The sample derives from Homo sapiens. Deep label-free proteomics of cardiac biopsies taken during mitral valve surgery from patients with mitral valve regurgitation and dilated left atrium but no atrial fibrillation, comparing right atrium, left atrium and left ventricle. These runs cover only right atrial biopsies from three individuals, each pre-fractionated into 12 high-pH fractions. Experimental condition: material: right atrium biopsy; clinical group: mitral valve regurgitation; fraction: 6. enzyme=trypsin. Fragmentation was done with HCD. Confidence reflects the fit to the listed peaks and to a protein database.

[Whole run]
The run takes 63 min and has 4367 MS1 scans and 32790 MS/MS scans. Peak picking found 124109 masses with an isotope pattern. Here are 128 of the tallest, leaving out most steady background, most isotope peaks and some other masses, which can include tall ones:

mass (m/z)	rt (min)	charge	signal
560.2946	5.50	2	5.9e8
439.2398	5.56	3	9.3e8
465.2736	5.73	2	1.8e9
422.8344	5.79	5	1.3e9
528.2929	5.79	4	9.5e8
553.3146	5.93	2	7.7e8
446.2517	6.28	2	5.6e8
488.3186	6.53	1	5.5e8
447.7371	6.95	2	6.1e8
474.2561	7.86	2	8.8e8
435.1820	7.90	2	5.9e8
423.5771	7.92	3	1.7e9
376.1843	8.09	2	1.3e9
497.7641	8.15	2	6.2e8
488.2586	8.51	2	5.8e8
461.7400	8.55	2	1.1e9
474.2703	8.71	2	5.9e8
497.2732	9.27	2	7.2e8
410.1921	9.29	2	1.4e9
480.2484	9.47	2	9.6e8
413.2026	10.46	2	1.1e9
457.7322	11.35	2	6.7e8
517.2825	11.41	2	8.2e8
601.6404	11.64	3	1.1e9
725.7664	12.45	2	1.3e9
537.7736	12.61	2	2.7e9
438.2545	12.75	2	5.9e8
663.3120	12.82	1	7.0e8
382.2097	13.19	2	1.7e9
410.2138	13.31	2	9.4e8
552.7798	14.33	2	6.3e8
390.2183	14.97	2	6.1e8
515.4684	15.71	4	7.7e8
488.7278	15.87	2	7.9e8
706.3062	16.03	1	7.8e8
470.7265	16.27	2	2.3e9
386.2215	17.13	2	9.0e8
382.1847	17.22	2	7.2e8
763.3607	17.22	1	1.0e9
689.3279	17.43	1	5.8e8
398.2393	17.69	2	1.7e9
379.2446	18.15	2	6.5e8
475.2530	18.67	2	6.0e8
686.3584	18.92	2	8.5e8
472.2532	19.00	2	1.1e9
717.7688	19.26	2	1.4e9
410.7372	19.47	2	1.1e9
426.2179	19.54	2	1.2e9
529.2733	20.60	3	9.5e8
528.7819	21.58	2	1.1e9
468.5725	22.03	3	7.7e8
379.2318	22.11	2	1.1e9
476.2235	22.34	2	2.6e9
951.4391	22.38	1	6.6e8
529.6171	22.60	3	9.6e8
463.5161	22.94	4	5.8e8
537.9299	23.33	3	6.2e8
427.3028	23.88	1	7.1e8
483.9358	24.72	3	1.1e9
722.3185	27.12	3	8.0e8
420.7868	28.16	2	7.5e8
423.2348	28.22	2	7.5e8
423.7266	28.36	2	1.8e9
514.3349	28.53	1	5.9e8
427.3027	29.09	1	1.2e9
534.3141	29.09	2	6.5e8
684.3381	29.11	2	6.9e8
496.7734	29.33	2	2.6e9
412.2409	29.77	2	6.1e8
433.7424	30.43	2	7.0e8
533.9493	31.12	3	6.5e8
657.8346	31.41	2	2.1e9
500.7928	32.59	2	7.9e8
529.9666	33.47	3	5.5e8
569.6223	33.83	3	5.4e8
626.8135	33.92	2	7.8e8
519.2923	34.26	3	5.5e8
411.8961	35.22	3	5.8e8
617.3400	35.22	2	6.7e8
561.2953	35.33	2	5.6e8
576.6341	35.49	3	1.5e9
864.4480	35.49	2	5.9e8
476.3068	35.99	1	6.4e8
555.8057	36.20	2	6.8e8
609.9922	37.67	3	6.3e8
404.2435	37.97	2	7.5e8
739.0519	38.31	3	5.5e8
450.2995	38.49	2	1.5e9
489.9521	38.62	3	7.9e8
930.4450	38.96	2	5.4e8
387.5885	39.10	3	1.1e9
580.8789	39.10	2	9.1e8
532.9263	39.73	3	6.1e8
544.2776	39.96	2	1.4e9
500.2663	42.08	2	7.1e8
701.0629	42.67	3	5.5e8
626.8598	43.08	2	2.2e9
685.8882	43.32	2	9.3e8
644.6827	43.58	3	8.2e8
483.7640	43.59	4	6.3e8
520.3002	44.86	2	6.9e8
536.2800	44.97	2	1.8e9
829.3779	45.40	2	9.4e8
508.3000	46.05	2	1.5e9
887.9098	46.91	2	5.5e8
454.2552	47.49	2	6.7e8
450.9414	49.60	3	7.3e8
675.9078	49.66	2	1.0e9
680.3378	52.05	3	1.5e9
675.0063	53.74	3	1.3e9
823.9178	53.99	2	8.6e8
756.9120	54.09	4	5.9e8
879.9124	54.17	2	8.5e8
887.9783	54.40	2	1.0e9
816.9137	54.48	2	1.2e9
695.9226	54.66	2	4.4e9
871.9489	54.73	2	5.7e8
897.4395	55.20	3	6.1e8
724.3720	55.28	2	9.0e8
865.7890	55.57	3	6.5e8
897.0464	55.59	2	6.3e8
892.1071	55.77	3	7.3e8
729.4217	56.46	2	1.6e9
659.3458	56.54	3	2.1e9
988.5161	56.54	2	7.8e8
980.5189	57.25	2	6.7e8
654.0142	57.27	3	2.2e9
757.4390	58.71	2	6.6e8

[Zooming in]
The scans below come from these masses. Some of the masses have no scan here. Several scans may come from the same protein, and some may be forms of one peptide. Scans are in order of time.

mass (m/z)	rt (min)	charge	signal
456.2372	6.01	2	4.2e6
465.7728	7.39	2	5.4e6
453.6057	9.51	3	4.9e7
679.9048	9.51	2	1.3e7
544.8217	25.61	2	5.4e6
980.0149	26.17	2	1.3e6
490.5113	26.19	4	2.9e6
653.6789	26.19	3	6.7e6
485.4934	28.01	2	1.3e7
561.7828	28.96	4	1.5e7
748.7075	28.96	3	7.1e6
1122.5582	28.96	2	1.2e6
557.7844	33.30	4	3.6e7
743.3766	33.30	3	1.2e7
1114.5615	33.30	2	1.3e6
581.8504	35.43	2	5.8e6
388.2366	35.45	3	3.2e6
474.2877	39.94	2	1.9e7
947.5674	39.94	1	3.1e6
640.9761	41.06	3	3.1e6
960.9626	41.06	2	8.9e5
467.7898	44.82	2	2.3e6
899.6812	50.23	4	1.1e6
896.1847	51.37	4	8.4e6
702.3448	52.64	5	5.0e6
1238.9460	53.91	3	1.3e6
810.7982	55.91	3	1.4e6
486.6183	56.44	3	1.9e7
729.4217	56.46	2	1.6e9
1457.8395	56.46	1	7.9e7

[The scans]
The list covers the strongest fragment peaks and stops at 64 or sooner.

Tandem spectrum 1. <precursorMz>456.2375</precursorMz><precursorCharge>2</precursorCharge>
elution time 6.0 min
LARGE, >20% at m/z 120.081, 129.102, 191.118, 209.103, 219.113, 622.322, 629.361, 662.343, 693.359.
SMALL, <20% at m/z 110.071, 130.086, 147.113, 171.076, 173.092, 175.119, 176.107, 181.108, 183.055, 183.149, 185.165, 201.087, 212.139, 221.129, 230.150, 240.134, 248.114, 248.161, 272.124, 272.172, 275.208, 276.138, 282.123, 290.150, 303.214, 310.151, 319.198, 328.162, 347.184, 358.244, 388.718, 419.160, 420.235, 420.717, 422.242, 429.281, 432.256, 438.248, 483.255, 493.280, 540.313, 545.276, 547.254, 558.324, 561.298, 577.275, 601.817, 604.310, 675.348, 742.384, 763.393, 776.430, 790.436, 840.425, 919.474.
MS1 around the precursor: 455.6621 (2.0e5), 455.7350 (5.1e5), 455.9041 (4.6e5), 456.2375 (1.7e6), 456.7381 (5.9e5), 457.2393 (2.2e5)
Identified fragments: 147.113 -> y1 +K | 275.208 -> y2 +K | 422.242 -> y3 +M[+15.9949] | 493.280 -> y4 +A | 622.322 -> y5 +E | 693.359 -> y6 +A | 347.184 -> y6^2 | 840.425 -> y7 +F | 420.717 -> y7^2 | 219.113 -> b2 +AF | 290.150 -> b3 +A | 129.102 -> y1-18 | 130.086 -> y1-17 | 358.244 -> y3-64 | 429.281 -> y4-64 | 558.324 -> y5-64 | 604.310 -> y5-18 | 629.361 -> y6-64 | 675.348 -> y6-18 | 776.430 -> y7-64 | 388.718 -> y7-64^2 | 191.118 -> a2 | 173.092 -> internal AE-28 | 201.087 -> internal AE | 272.124 -> internal AEA | 276.138 -> internal M[+15.9949]K | 419.160 -> internal AEAM[+15.9949] | 120.081 -> imm F
Sequence: AFAEAM[+15.9949]KK
Probability correct: 0.99
Protein: Succinate-semialdehyde dehydrogenase, mitochondrial (ALDH5A1, P51649)

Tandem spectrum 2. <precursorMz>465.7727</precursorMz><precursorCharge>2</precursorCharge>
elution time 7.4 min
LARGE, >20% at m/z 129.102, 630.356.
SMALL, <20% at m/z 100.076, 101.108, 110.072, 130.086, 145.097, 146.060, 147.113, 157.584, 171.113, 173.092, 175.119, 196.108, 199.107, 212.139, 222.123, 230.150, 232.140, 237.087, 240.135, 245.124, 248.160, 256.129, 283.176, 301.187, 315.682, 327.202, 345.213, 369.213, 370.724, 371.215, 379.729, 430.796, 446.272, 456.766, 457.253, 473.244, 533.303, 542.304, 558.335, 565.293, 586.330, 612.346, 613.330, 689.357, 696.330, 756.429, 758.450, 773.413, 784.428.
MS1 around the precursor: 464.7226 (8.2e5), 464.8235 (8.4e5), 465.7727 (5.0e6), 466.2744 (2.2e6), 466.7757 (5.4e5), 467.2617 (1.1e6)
Identified fragments: 175.119 -> y1 +R | 446.272 -> y4 +ALS | 533.303 -> y5 +S | 630.356 -> y6 +P | 315.682 -> y6^2 | 758.450 -> y7 +K | 379.729 -> y7^2 | 173.092 -> b2 +AT | 301.187 -> b3 +K | 756.429 -> b8 | 245.124 -> y2-17 | 612.346 -> y6-18 | 613.330 -> y6-17 | 370.724 -> y7-18^2 | 371.215 -> y7-17^2 | 283.176 -> b3-18 | 145.097 -> a2 | 456.766 -> prec-18^2 | 457.253 -> prec-17^2 | 212.139 -> internal TK-18 | 230.150 -> internal TK | 256.129 -> internal PSA | 327.202 -> internal TKP | 369.213 -> internal PSAL | 101.108 -> imm K
Sequence: ATKPSALSR
Probability correct: 0.99
Protein: Tyrosine 3-monooxygenase (TH, P07101)

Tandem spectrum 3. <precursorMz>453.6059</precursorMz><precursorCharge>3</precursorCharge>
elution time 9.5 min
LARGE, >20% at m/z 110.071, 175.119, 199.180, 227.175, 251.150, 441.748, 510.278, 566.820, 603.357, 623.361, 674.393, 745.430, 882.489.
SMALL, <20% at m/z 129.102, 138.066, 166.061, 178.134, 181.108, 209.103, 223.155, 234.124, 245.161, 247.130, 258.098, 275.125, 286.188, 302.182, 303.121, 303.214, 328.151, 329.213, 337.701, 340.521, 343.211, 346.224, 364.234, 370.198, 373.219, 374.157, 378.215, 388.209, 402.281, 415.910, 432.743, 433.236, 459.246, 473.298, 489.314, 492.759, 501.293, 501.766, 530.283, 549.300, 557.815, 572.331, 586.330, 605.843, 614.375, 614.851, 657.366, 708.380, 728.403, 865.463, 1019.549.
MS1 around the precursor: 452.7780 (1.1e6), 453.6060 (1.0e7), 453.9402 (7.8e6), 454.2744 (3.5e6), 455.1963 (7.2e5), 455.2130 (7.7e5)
Identified fragments: 175.119 -> y1 +R | 303.214 -> y2 +K | 402.281 -> y3 +V | 489.314 -> y4 +S | 245.161 -> y4^2 | 603.357 -> y5 +N | 302.182 -> y5^2 | 674.393 -> y6 +A | 337.701 -> y6^2 | 745.430 -> y7 +A | 373.219 -> y7^2 | 882.489 -> y8 +H | 441.748 -> y8^2 | 1019.549 -> y9 +H | 510.278 -> y9^2 | 340.521 -> y9^3 | 566.820 -> y10^2 +L | 378.215 -> y10^3 | 623.361 -> y11^2 +L | 415.910 -> y11^3 | 227.175 -> b2 +IL | 614.375 -> b5 +LHH | 343.211 -> b6^2 +A | 286.188 -> y2-17 | 586.330 -> y5-17 | 657.366 -> y6-17 | 728.403 -> y7-17 | 865.463 -> y8-17 | 432.743 -> y8-18^2 | 433.236 -> y8-17^2 | 501.766 -> y9-17^2 | 557.815 -> y10-18^2 | 614.851 -> y11-17^2 | 199.180 -> a2 | 181.108 -> internal HA-28 | 209.103 -> internal HA | 223.155 -> internal LH-28 | 247.130 -> internal HH-28 | 251.150 -> internal LH | 275.125 -> internal HH | 364.234 -> internal LLH | 388.209 -> internal LHH | 459.246 -> internal LHHA | 501.293 -> internal LLHH | 110.071 -> imm H
Sequence: ILLHHAANSVKR
Probability correct: 0.99
Protein: Succinate-semialdehyde dehydrogenase, mitochondrial (ALDH5A1, P51649)

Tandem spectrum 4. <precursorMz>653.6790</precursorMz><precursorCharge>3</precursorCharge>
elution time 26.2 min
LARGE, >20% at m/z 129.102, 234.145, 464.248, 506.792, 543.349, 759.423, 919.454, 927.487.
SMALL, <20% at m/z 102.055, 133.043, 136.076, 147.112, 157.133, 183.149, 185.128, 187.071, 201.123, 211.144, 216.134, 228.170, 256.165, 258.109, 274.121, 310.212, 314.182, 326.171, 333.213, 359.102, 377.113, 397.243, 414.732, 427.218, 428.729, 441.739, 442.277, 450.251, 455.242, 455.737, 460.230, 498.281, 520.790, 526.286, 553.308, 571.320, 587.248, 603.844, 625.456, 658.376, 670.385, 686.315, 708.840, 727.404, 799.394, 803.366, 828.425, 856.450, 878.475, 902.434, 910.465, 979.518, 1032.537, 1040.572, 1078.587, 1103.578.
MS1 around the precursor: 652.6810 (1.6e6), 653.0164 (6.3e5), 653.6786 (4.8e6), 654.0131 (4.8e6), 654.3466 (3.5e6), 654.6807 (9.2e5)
Identified fragments: 147.112 -> y1 +K | 234.145 -> y2 +S | 333.213 -> y3 +V | 543.349 -> y5 +PL | 658.376 -> y6 +D | 759.423 -> y7 +T | 919.454 -> y8 +C[+57.0215] | 460.230 -> y8^2 | 1032.537 -> y9 +I | 1103.578 -> y10 +A | 314.182 -> b3 +KNA | 442.277 -> b4 +K | 571.320 -> b5 +E | 670.385 -> b6 +V | 727.404 -> b7 +G | 856.450 -> b8 +E | 428.729 -> b8^2 | 927.487 -> b9 +A | 464.248 -> b9^2 | 1040.572 -> b10 +I | 520.790 -> b10^2 | 708.840 -> b13^2 +C[+57.0215]TD | 129.102 -> y1-18 | 216.134 -> y2-18 | 902.434 -> y8-17 | 553.308 -> b5-18 | 910.465 -> b9-17 | 455.242 -> b9-18^2 | 455.737 -> b9-17^2 | 157.133 -> internal AI-28 | 183.149 -> internal PL-28 | 185.128 -> internal AI | 187.071 -> internal GE | 211.144 -> internal PL | 258.109 -> internal GEA | 274.121 -> internal IC[+57.0215] | 310.212 -> internal PLV | 326.171 -> internal DPL | 359.102 -> internal C[+57.0215]TD-18 | 377.113 -> internal C[+57.0215]TD | 397.243 -> internal PLVS | 427.218 -> internal TDPL | 102.055 -> imm E | 133.043 -> imm C(cam)
Sequence: KNAKEVGEAIC[+57.0215]TDPLVSK
Probability correct: 0.99
Protein: Succinate-semialdehyde dehydrogenase, mitochondrial (ALDH5A1, P51649)

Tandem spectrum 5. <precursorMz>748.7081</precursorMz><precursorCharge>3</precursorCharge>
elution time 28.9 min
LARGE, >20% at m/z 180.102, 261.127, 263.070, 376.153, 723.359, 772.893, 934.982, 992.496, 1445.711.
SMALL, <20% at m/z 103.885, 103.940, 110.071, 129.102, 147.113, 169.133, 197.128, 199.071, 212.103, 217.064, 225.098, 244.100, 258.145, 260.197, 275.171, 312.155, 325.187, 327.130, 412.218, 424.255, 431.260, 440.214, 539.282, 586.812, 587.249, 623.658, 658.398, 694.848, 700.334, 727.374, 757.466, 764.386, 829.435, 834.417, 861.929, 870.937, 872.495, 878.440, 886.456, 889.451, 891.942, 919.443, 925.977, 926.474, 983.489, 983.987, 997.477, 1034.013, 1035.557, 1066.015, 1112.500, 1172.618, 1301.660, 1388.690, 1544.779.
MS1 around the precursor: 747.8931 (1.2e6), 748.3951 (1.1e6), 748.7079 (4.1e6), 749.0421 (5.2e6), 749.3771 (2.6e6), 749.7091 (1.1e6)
Identified fragments: 147.113 -> y1 +K | 275.171 -> y2 +Q | 431.260 -> y4 +GV | 658.398 -> y6 +AR | 757.466 -> y7 +V | 872.495 -> y8 +D | 1035.557 -> y9 +Y | 1172.618 -> y10 +H | 586.812 -> y10^2 | 1301.660 -> y11 +E | 1388.690 -> y12 +S | 694.848 -> y12^2 | 1445.711 -> y13 +G | 723.359 -> y13^2 | 1544.779 -> y14 +V | 772.893 -> y14^2 | 829.435 -> y15^2 +I | 886.456 -> y16^2 +N | 934.982 -> y17^2 +P | 623.658 -> y17^3 | 992.496 -> y18^2 +D | 1066.015 -> y19^2 +M[+15.9949] | 261.127 -> b2 +IM[+15.9949] | 376.153 -> b3 +D | 587.249 -> b5 +PN | 700.334 -> b6 +I | 129.102 -> y1-18 | 258.145 -> y2-17 | 764.386 -> y14-17^2 | 925.977 -> y17-18^2 | 926.474 -> y17-17^2 | 983.489 -> y18-18^2 | 983.987 -> y18-17^2 | 1034.013 -> y19-64^2 | 197.128 -> b2-64 | 312.155 -> b3-64 | 727.374 -> prec-64^3 | 212.103 -> internal PN | 263.070 -> internal M[+15.9949]D | 325.187 -> internal PNI | 327.130 -> internal DPN | 424.255 -> internal PNIV | 440.214 -> internal DPNI | 110.071 -> imm H
Sequence: IM[+15.9949]DPNIVGSEHYDVARGVQK
Probability correct: 0.99
Protein: ATP synthase F(1) complex subunit beta, mitochondrial (ATP5F1B, P06576)

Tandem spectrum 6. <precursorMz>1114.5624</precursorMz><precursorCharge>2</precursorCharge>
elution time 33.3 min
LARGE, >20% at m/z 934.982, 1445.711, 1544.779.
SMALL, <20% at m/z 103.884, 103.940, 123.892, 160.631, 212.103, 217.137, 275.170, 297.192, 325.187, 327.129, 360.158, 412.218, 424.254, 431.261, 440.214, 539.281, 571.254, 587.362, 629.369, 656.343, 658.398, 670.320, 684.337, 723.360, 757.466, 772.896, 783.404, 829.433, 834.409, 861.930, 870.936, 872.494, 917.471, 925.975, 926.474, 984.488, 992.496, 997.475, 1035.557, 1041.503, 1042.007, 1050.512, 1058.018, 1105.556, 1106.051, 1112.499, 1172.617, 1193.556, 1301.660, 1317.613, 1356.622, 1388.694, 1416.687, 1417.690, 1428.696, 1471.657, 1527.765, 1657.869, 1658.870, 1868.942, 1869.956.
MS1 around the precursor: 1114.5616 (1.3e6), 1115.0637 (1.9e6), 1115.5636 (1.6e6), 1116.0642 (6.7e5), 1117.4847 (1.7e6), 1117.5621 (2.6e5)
Compared with scan 5, the neutral mass is about 15.99 Da lighter. Shared peaks include scan 5's y12, y13, y13^2, y14, y14^2, y15^2, y17^2 and y18^2. Shifted by that mass, divided by the ion's charge: that scan's b3 to 360.158, b5 to 571.254, b6 to 684.337, y19^2 to 1058.018.
Identified fragments: 275.170 -> y2 +QK | 431.261 -> y4 +GV | 587.362 -> y5 +R | 658.398 -> y6 +A | 757.466 -> y7 +V | 872.494 -> y8 +D | 1035.557 -> y9 +Y | 1172.617 -> y10 +H | 1301.660 -> y11 +E | 1388.694 -> y12 +S | 1445.711 -> y13 +G | 723.360 -> y13^2 | 1544.779 -> y14 +V | 772.896 -> y14^2 | 1657.869 -> y15 +I | 829.433 -> y15^2 | 1868.942 -> y17 +PN | 934.982 -> y17^2 | 992.496 -> y18^2 +D | 1058.018 -> y19^2 +M | 360.158 -> b3 +IMD | 571.254 -> b5 +PN | 684.337 -> b6 +I | 783.404 -> b7 +V | 1193.556 -> b11 | 1356.622 -> b12 +Y | 1471.657 -> b13 +D | 1041.503 -> b19^2 | 1428.696 -> y13-17 | 1527.765 -> y14-17 | 925.975 -> y17-18^2 | 926.474 -> y17-17^2 | 217.137 -> a2 | 656.343 -> a6 | 1105.556 -> prec-18^2 | 1106.051 -> prec-17^2 | 212.103 -> internal PN | 325.187 -> internal PNI | 327.129 -> internal DPN | 424.254 -> internal PNIV | 440.214 -> internal DPNI | 1042.007 -> b19^2+i | 1658.870 -> y15+i | 1869.956 -> y17+i
Sequence: IMDPNIVGSEHYDVARGVQK
Probability correct: 0.99
Protein: ATP synthase F(1) complex subunit beta, mitochondrial (ATP5F1B, P06576)

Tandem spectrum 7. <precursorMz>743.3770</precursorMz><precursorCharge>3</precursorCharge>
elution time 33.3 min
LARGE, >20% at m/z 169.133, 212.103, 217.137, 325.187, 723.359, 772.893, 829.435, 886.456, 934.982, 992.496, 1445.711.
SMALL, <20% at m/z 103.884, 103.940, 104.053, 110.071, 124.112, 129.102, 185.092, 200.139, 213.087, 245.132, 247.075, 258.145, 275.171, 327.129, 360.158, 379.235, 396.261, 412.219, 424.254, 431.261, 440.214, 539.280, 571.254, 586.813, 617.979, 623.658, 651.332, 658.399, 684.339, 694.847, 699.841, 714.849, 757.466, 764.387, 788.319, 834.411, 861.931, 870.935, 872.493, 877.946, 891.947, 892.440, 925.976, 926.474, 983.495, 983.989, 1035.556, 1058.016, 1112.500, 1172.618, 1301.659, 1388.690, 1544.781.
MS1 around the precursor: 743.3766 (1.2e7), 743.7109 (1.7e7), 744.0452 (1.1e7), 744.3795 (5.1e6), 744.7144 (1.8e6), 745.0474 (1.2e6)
The same neutral mass as scan 6, at another charge and at about the same time. Recurring here: scan 6's y13, y13^2, y14, y14^2, y15^2, y17^2, y18^2 and y19^2.
Identified fragments: 275.171 -> y2 +QK | 431.261 -> y4 +GV | 658.399 -> y6 +AR | 757.466 -> y7 +V | 379.235 -> y7^2 | 872.493 -> y8 +D | 1035.556 -> y9 +Y | 1172.618 -> y10 +H | 586.813 -> y10^2 | 1301.659 -> y11 +E | 651.332 -> y11^2 | 1388.690 -> y12 +S | 694.847 -> y12^2 | 1445.711 -> y13 +G | 723.359 -> y13^2 | 1544.781 -> y14 +V | 772.893 -> y14^2 | 829.435 -> y15^2 +I | 886.456 -> y16^2 +N | 934.982 -> y17^2 +P | 623.658 -> y17^3 | 992.496 -> y18^2 +D | 1058.016 -> y19^2 +M | 245.132 -> b2 +IM | 360.158 -> b3 +D | 571.254 -> b5 +PN | 684.339 -> b6 +I | 129.102 -> y1-18 | 258.145 -> y2-17 | 714.849 -> y13-17^2 | 764.387 -> y14-17^2 | 877.946 -> y16-17^2 | 925.976 -> y17-18^2 | 926.474 -> y17-17^2 | 983.495 -> y18-18^2 | 983.989 -> y18-17^2 | 217.137 -> a2 | 185.092 -> internal DP-28 | 212.103 -> internal PN | 213.087 -> internal DP | 247.075 -> internal MD | 325.187 -> internal PNI | 327.129 -> internal DPN | 424.254 -> internal PNIV | 440.214 -> internal DPNI | 104.053 -> imm M | 110.071 -> imm H
Sequence: IMDPNIVGSEHYDVARGVQK
Probability correct: 0.99
Protein: ATP synthase F(1) complex subunit beta, mitochondrial (ATP5F1B, P06576)

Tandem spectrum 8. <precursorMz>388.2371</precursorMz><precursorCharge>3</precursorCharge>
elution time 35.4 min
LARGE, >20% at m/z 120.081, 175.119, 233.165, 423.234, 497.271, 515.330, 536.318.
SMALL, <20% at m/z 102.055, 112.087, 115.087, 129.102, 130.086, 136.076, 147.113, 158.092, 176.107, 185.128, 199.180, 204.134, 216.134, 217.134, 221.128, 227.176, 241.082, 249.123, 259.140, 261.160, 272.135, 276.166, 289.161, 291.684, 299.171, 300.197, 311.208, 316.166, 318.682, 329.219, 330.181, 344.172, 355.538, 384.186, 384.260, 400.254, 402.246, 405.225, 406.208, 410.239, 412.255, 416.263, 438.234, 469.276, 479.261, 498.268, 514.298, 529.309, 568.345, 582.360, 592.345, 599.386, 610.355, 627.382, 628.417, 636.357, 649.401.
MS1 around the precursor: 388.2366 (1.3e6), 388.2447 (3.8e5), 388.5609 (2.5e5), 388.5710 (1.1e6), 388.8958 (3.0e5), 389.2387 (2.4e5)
Identified fragments: 175.119 -> y1 +R | 276.166 -> y2 +T | 423.234 -> y3 +F | 536.318 -> y4 +L | 649.401 -> y5 +I | 216.134 -> b2 +SK | 329.219 -> b3 +L | 400.254 -> b4 +A | 514.298 -> b5 +N | 627.382 -> b6 +I | 158.092 -> y1-17 | 259.140 -> y2-17 | 405.225 -> y3-18 | 406.208 -> y3-17 | 311.208 -> b3-18 | 497.271 -> b5-17 | 610.355 -> b6-17 | 599.386 -> a6 | 185.128 -> internal LA | 199.180 -> internal IL-28 | 221.128 -> internal FT-28 | 227.176 -> internal IL | 233.165 -> internal LF-28 | 249.123 -> internal FT | 261.160 -> internal LF | 299.171 -> internal LAN | 412.255 -> internal LANI | 112.087 -> imm R-17 | 120.081 -> imm F
Sequence: SKLANILFTR
Probability correct: 0.99
Protein: Retinol dehydrogenase 14 (RDH14, Q9HBH5)

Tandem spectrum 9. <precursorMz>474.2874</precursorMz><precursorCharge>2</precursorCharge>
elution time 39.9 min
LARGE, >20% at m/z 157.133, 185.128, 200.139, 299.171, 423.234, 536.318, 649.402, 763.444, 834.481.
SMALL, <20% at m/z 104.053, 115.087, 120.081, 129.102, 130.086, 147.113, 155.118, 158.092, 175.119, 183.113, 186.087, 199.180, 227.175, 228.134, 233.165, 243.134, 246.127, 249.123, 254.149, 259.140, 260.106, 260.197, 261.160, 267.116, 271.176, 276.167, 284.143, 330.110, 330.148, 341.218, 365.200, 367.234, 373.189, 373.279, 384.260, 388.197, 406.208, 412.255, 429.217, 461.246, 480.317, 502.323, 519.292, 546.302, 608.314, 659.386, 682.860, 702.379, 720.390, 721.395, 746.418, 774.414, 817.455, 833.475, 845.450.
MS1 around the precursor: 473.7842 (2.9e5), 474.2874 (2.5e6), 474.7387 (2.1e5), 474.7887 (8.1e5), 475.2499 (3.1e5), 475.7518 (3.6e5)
Against scan 8, this peptide measures about 215.13 Da lighter. The peaks in common include that scan's y1, y2, y3, y4 and y5. Moved by the same mass: that scan's b4 to 185.128 (b2 here), b5 to 299.171 (b3 here), b6 to 412.255 (b4 here).
Identified fragments: 175.119 -> y1 +R | 276.167 -> y2 +T | 423.234 -> y3 +F | 536.318 -> y4 +L | 649.402 -> y5 +I | 763.444 -> y6 +N | 834.481 -> y7 +A | 185.128 -> b2 +LA | 299.171 -> b3 +N | 412.255 -> b4 +I | 158.092 -> y1-17 | 259.140 -> y2-17 | 406.208 -> y3-17 | 519.292 -> y4-17 | 746.418 -> y6-17 | 817.455 -> y7-17 | 157.133 -> a2 | 271.176 -> a3 | 384.260 -> a4 | 186.087 -> internal AN | 199.180 -> internal IL-28 | 200.139 -> internal NI-28 | 227.175 -> internal IL | 228.134 -> internal NI | 233.165 -> internal LF-28 | 249.123 -> internal FT | 261.160 -> internal LF | 341.218 -> internal NIL | 120.081 -> imm F
Sequence: LANILFTR
Probability correct: 0.99
Protein: Retinol dehydrogenase 14 (RDH14, Q9HBH5)

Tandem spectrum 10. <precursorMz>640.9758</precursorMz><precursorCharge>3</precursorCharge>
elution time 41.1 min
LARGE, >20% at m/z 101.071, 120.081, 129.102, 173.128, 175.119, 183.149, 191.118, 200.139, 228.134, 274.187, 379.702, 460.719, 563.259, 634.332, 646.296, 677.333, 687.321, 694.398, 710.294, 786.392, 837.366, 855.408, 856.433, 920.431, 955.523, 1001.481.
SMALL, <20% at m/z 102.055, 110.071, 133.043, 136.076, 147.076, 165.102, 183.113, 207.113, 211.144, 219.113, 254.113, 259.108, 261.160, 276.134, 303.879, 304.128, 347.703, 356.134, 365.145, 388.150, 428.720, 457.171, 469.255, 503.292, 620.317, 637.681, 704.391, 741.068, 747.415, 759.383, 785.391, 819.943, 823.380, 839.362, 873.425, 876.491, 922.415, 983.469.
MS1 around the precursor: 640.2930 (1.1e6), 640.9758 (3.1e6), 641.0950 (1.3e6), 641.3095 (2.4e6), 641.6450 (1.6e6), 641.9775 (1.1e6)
Identified fragments: 175.119 -> y1 +R | 274.187 -> y2 +V | 563.259 -> y4 +C[+57.0215]E | 710.294 -> y5 +M[+15.9949] | 823.380 -> y6 +L | 920.431 -> y7 +P | 460.719 -> y7^2 | 219.113 -> b2 +AF | 469.255 -> b4 +IH | 687.321 -> b5 +W[+31.9898] | 786.392 -> b6 +V | 873.425 -> b7 +S | 1001.481 -> b8 +Q | 646.296 -> y5-64 | 759.383 -> y6-64 | 856.433 -> y7-64 | 428.720 -> y7-64^2 | 855.408 -> b7-18 | 983.469 -> b8-18 | 191.118 -> a2 | 101.071 -> imm Q | 102.055 -> imm E | 110.071 -> imm H | 120.081 -> imm F | 133.043 -> imm C(cam)
Sequence: AFIHW[+31.9898]VSQPLM[+15.9949]C[+57.0215]EVR
Probability correct: 0.90
Protein: Glutamine--tRNA ligase (QARS1, P47897)

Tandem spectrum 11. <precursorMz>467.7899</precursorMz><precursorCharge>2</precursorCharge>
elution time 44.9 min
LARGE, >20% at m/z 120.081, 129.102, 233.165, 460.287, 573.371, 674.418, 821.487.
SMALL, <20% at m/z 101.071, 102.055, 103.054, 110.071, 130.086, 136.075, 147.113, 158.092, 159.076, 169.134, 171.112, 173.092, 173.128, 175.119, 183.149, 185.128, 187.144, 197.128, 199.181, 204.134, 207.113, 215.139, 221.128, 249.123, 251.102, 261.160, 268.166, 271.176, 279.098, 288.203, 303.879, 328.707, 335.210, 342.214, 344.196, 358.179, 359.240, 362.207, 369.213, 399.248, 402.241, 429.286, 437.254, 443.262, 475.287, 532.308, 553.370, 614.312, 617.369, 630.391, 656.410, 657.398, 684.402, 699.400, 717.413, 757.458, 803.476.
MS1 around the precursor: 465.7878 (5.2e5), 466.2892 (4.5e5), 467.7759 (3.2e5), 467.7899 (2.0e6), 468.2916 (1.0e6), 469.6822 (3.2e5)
Identified fragments: 175.119 -> y1 +R | 288.203 -> y2 +L | 359.240 -> y3 +A | 460.287 -> y4 +T | 573.371 -> y5 +L | 674.418 -> y6 +T | 821.487 -> y7 +F | 261.160 -> b2 +LF | 362.207 -> b3 +T | 475.287 -> b4 +L | 158.092 -> y1-17 | 271.176 -> y2-17 | 342.214 -> y3-17 | 443.262 -> y4-17 | 656.410 -> y6-18 | 657.398 -> y6-17 | 328.707 -> y6-18^2 | 803.476 -> y7-18 | 402.241 -> y7-18^2 | 344.196 -> b3-18 | 233.165 -> a2 | 173.092 -> internal TA | 185.128 -> internal AL | 187.144 -> internal TL-28 | 197.128 -> internal TL-18 | 215.139 -> internal TL | 221.128 -> internal FT-28 | 249.123 -> internal FT | 120.081 -> imm F
Sequence: LFTLTALR
Probability correct: 0.99
Protein: Glutamine--tRNA ligase (QARS1, P47897)

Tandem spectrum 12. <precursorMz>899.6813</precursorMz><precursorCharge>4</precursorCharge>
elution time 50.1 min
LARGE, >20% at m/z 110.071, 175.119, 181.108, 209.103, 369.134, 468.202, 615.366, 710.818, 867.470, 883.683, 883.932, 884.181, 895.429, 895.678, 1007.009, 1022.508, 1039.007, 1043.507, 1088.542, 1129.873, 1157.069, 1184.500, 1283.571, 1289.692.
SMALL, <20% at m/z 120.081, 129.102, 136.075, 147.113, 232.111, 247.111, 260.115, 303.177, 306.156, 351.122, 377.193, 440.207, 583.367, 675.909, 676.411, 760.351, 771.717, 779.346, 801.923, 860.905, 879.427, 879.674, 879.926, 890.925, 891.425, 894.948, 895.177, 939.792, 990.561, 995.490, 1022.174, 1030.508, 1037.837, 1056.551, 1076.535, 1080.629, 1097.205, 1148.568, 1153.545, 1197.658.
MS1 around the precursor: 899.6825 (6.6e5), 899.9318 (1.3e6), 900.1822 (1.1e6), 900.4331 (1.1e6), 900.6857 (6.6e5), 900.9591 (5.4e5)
Identified fragments: 175.119 -> y1 +R | 615.366 -> y10^2 | 801.923 -> y13^2 +EED | 894.948 -> y15^2 +AD | 995.490 -> y17^2 +SN | 1039.007 -> y18^2 +S | 1088.542 -> y19^2 +V | 1157.069 -> y20^2 +H | 771.717 -> y20^3 | 939.792 -> y24^3 | 1043.507 -> y27^3 +PVD | 1076.535 -> y28^3 +V | 1129.873 -> y29^3 +C[+57.0215] | 1153.545 -> y30^3 +A | 209.103 -> b2 +HA | 369.134 -> b3 +C[+57.0215] | 468.202 -> b4 +V | 779.346 -> b7 +PVD | 1184.500 -> b10 +FEE | 1283.571 -> b11 +V | 710.818 -> b12^2 +H | 760.351 -> b13^2 +V | 583.367 -> y10-64^2 | 1007.009 -> y18-64^2 | 1148.568 -> y20-17^2 | 351.122 -> b3-18 | 181.108 -> a2 | 440.207 -> a4 | 883.683 -> prec-64^4 | 895.177 -> prec-18^4 | 895.429 -> prec-17^4 | 110.071 -> imm H | 120.081 -> imm F | 883.932 -> prec-64^4+i | 884.181 -> prec-64^4+2i | 895.678 -> prec-17^4+i
Sequence: HAC[+57.0215]VPVDFEEVHVSSNADEEDIRNAIM[+15.9949]AIRR
Probability correct: 0.90
Protein: Isocitrate dehydrogenase [NAD] subunit gamma, mitochondrial (IDH3G, P51553)

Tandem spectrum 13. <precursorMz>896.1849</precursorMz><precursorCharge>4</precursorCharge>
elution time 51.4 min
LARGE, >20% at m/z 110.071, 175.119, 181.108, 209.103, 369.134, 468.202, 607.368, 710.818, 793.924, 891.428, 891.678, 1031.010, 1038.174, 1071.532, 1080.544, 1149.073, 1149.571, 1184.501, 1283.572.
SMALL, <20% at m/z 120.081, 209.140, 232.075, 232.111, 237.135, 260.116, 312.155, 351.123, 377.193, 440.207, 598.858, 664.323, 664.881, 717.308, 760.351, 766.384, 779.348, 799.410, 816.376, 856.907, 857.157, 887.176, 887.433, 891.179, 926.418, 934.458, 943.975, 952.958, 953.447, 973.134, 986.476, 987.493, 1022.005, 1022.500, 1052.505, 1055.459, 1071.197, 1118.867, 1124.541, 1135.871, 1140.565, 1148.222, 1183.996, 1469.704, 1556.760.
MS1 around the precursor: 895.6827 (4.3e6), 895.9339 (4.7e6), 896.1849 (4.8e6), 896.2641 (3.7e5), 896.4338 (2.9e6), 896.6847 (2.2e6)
Identified fragments: 175.119 -> y1 +R | 607.368 -> y10^2 | 664.881 -> y11^2 +D | 793.924 -> y13^2 +EE | 943.975 -> y16^2 +NAD | 987.493 -> y17^2 +S | 1031.010 -> y18^2 +S | 1080.544 -> y19^2 +V | 1149.073 -> y20^2 +H | 766.384 -> y20^3 | 799.410 -> y21^3 +V | 934.458 -> y24^3 +FEE | 1556.760 -> y27^2 +PVD | 1038.174 -> y27^3 | 1071.197 -> y28^3 +V | 1124.541 -> y29^3 +C[+57.0215] | 1148.222 -> y30^3 +A | 209.103 -> b2 +HA | 369.134 -> b3 +C[+57.0215] | 468.202 -> b4 +V | 664.323 -> b6 +PV | 779.348 -> b7 +D | 926.418 -> b8 +F | 1055.459 -> b9 +E | 1184.501 -> b10 +E | 1283.572 -> b11 +V | 710.818 -> b12^2 +H | 760.351 -> b13^2 +V | 1183.996 -> b21^2 | 1135.871 -> b30^3 | 598.858 -> y10-17^2 | 1022.005 -> y18-18^2 | 1022.500 -> y18-17^2 | 1071.532 -> y19-18^2 | 1140.565 -> y20-17^2 | 351.123 -> b3-18 | 181.108 -> a2 | 440.207 -> a4 | 891.179 -> prec-18^4 | 891.428 -> prec-17^4 | 209.140 -> internal VH-28 | 232.075 -> internal AC[+57.0215] | 237.135 -> internal VH | 312.155 -> internal PVD | 717.308 -> internal PVDFEE | 110.071 -> imm H | 120.081 -> imm F | 891.678 -> prec-17^4+i | 1149.571 -> y20^2+i
Sequence: HAC[+57.0215]VPVDFEEVHVSSNADEEDIRNAIMAIRR picked at isotope +2
Probability correct: 0.99
Protein: Isocitrate dehydrogenase [NAD] subunit gamma, mitochondrial (IDH3G, P51553)

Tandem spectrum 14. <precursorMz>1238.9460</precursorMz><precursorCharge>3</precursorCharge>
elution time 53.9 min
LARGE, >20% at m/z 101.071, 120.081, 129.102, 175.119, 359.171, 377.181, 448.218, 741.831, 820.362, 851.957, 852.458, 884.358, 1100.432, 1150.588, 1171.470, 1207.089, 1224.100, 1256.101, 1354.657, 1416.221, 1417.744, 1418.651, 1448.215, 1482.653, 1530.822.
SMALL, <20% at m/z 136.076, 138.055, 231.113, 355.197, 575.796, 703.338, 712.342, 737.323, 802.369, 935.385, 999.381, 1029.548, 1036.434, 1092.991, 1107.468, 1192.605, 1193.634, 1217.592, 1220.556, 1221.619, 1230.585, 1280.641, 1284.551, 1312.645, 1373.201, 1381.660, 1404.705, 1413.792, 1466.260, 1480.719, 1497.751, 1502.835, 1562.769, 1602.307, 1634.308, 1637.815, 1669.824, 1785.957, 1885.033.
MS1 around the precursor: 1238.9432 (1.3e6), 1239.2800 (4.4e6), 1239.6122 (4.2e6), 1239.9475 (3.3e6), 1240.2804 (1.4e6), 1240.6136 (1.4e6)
Identified fragments: 175.119 -> y1 +R | 737.323 -> y6 | 884.358 -> y7 +M[+15.9949] | 999.381 -> y8 +D | 1100.432 -> y9 +T | 1171.470 -> y10 +A | 1284.551 -> y11 +L | 1482.653 -> y13 +PT | 741.831 -> y13^2 | 1092.991 -> y20^2 | 1256.101 -> y23^2 +GRI | 1312.645 -> y24^2 +L | 1404.705 -> y26^2 +AL | 1448.215 -> y27^2 +S | 1497.751 -> y28^2 +V | 1634.308 -> y31^2 +GSE | 1669.824 -> y32^2 +A | 377.181 -> b3 +FTQ | 448.218 -> b4 +A | 1417.744 -> b14 | 1530.822 -> b15 +I | 1785.957 -> b18 +PSA | 1885.033 -> b19 +V | 1416.221 -> b28^2 | 820.362 -> y7-64 | 935.385 -> y8-64 | 1036.434 -> y9-64 | 1107.468 -> y10-64 | 1220.556 -> y11-64 | 1418.651 -> y13-64 | 1224.100 -> y23-64^2 | 1280.641 -> y24-64^2 | 1602.307 -> y31-64^2 | 1637.815 -> y32-64^2 | 231.113 -> b2-18 | 359.171 -> b3-18 | 802.369 -> b8-18 | 1502.835 -> a15 | 355.197 -> internal PSAV | 101.071 -> imm Q | 120.081 -> imm F | 136.076 -> imm Y
Sequence: FTQAGSEVSALLGRIPSAVGYQPTLATDM[+15.9949]GTM[+15.9949]QER
Probability correct: 0.99
Protein: ATP synthase F(1) complex subunit beta, mitochondrial (ATP5F1B, P06576)

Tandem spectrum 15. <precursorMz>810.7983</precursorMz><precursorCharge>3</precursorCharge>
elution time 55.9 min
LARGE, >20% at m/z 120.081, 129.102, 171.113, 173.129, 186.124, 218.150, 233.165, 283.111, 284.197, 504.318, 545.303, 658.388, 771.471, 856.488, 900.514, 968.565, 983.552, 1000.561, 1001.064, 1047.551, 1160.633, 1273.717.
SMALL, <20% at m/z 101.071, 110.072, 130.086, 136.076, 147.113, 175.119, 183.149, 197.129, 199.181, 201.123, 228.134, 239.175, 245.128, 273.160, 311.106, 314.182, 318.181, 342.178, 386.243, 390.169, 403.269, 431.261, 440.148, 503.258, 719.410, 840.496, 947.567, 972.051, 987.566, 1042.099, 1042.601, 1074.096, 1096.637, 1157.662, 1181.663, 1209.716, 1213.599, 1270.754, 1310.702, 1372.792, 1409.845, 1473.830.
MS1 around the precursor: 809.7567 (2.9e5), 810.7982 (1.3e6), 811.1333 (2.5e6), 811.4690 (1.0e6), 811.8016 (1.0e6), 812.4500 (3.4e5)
Identified fragments: 147.113 -> y1 +K | 218.150 -> y2 +A | 658.388 -> y6 | 771.471 -> y7 +L | 386.243 -> y7^2 | 900.514 -> y8 +E | 1047.551 -> y9 +M[+15.9949] | 1160.633 -> y10 +I | 1273.717 -> y11 +L | 1372.792 -> y12 +V | 1473.830 -> y13 +T | 972.051 -> y19^2 | 1074.096 -> y21^2 +FG | 171.113 -> b2 +IG | 284.197 -> b3 +L | 431.261 -> b4 +F | 545.303 -> b6 +GG | 1157.662 -> b13 | 1270.754 -> b14 +L | 1000.561 -> b20^2 | 129.102 -> y1-18 | 130.086 -> y1-17 | 201.123 -> y2-17 | 983.552 -> y9-64 | 1096.637 -> y10-64 | 1209.716 -> y11-64 | 1042.099 -> y21-64^2 | 403.269 -> a4 | 186.124 -> internal GK | 228.134 -> internal IN | 318.181 -> internal GLF | 342.178 -> internal INN | 390.169 -> internal IM[+15.9949]E | 120.081 -> imm F | 1001.064 -> b20^2+i | 1042.601 -> y21-64^2+i
Sequence: IGLFGGAGVGKTVLIM[+15.9949]ELINNVAK
Probability correct: 0.99
Protein: ATP synthase F(1) complex subunit beta, mitochondrial (ATP5F1B, P06576)

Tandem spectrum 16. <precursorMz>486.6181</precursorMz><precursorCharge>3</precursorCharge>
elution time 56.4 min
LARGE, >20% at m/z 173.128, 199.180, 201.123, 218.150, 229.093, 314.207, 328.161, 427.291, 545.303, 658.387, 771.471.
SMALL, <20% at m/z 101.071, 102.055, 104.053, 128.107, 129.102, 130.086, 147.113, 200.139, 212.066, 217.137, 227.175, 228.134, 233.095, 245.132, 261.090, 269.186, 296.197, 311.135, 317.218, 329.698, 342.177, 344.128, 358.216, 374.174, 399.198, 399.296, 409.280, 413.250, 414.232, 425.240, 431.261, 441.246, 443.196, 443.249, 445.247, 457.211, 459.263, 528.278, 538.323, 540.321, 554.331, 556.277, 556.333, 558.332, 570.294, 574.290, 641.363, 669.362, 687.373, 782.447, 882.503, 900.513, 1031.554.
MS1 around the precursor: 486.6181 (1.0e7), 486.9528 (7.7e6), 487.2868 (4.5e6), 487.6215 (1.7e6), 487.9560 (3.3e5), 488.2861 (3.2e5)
Against scan 15, this peptide measures about 972.54 Da lighter. The peaks in common include scan 15's y1, y2, y6, y7 and y8.
Identified fragments: 147.113 -> y1 +K | 218.150 -> y2 +A | 317.218 -> y3 +V | 431.261 -> y4 +N | 545.303 -> y5 +N | 658.387 -> y6 +I | 329.698 -> y6^2 | 771.471 -> y7 +L | 900.513 -> y8 +E | 1031.554 -> y9 +M | 201.123 -> b2 +TV | 314.207 -> b3 +L | 427.291 -> b4 +I | 558.332 -> b5 +M | 687.373 -> b6 +E | 129.102 -> y1-18 | 130.086 -> y1-17 | 200.139 -> y2-18 | 413.250 -> y4-18 | 414.232 -> y4-17 | 528.278 -> y5-17 | 641.363 -> y6-17 | 882.503 -> y8-18 | 296.197 -> b3-18 | 409.280 -> b4-18 | 540.321 -> b5-18 | 669.362 -> b6-18 | 782.447 -> b7-18 | 173.128 -> a2 | 399.296 -> a4 | 199.180 -> internal LI-28 | 217.137 -> internal IM-28 | 227.175 -> internal LI | 228.134 -> internal IN | 229.093 -> internal NN | 233.095 -> internal ME-28 | 245.132 -> internal IM | 261.090 -> internal ME | 328.161 -> internal NNV | 342.177 -> internal INN | 358.216 -> internal LIM | 374.174 -> internal IME | 399.198 -> internal NNVA | 441.246 -> internal INNV | 102.055 -> imm E | 104.053 -> imm M
Sequence: TVLIMELINNVAK
Probability correct: 0.99
Protein: ATP synthase F(1) complex subunit beta, mitochondrial (ATP5F1B, P06576)

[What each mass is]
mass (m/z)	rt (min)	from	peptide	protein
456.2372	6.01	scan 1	AFAEAM[+15.9949]KK	ALDH5A1
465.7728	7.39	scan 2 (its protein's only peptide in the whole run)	ATKPSALSR	TH (rests on one peptide)
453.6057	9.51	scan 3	ILLHHAANSVKR	ALDH5A1
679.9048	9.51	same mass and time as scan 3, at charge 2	ILLHHAANSVKR	ALDH5A1
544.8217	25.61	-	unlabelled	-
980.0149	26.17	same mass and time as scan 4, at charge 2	KNAKEVGEAIC[+57.0215]TDPLVSK	ALDH5A1
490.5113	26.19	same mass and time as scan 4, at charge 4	KNAKEVGEAIC[+57.0215]TDPLVSK	ALDH5A1
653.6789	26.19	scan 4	KNAKEVGEAIC[+57.0215]TDPLVSK	ALDH5A1
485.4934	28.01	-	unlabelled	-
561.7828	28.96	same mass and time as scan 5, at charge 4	IM[+15.9949]DPNIVGSEHYDVARGVQK	ATP5F1B
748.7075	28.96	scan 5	IM[+15.9949]DPNIVGSEHYDVARGVQK	ATP5F1B
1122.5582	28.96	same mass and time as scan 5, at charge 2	IM[+15.9949]DPNIVGSEHYDVARGVQK	ATP5F1B
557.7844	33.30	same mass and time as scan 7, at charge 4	IMDPNIVGSEHYDVARGVQK	ATP5F1B
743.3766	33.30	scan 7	IMDPNIVGSEHYDVARGVQK	ATP5F1B
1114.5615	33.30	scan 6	IMDPNIVGSEHYDVARGVQK	ATP5F1B
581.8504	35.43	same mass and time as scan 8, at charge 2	SKLANILFTR	RDH14
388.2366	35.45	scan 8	SKLANILFTR	RDH14
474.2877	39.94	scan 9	LANILFTR	RDH14
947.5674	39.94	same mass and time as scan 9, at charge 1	LANILFTR	RDH14
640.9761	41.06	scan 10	AFIHW[+31.9898]VSQPLM[+15.9949]C[+57.0215]EVR	QARS1
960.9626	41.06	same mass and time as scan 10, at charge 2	AFIHW[+31.9898]VSQPLM[+15.9949]C[+57.0215]EVR	QARS1
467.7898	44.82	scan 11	LFTLTALR	QARS1
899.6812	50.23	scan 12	HAC[+57.0215]VPVDFEEVHVSSNADEEDIRNAIM[+15.9949]AIRR	IDH3G
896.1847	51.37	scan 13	HAC[+57.0215]VPVDFEEVHVSSNADEEDIRNAIMAIRR picked at isotope +2	IDH3G
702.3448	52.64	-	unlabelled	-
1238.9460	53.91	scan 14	FTQAGSEVSALLGRIPSAVGYQPTLATDM[+15.9949]GTM[+15.9949]QER	ATP5F1B
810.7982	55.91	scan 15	IGLFGGAGVGKTVLIM[+15.9949]ELINNVAK	ATP5F1B
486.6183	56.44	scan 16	TVLIMELINNVAK	ATP5F1B
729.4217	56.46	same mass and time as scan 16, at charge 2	TVLIMELINNVAK	ATP5F1B
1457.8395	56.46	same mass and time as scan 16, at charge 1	TVLIMELINNVAK	ATP5F1B

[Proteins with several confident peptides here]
- Scans 1, 3 and 4: 3 peptides of Succinate-semialdehyde dehydrogenase, mitochondrial (ALDH5A1, P51649). These scans cover residues 262-279, 291-302 and 359-366 of its 535 residues.
- Scans 5, 6, 7, 14, 15 and 16: 4 peptides of ATP synthase F(1) complex subunit beta, mitochondrial (ATP5F1B, P06576). These scans cover residues 202-225, 311-345 and 407-426 of its 529 residues.
- Scans 8 and 9: 2 peptides of Retinol dehydrogenase 14 (RDH14, Q9HBH5). These scans cover residues 220-229 of its 336 residues.
- Scans 10 and 11: 2 peptides of Glutamine--tRNA ligase (QARS1, P47897). These scans cover residues 516-523 and 676-690 of its 775 residues.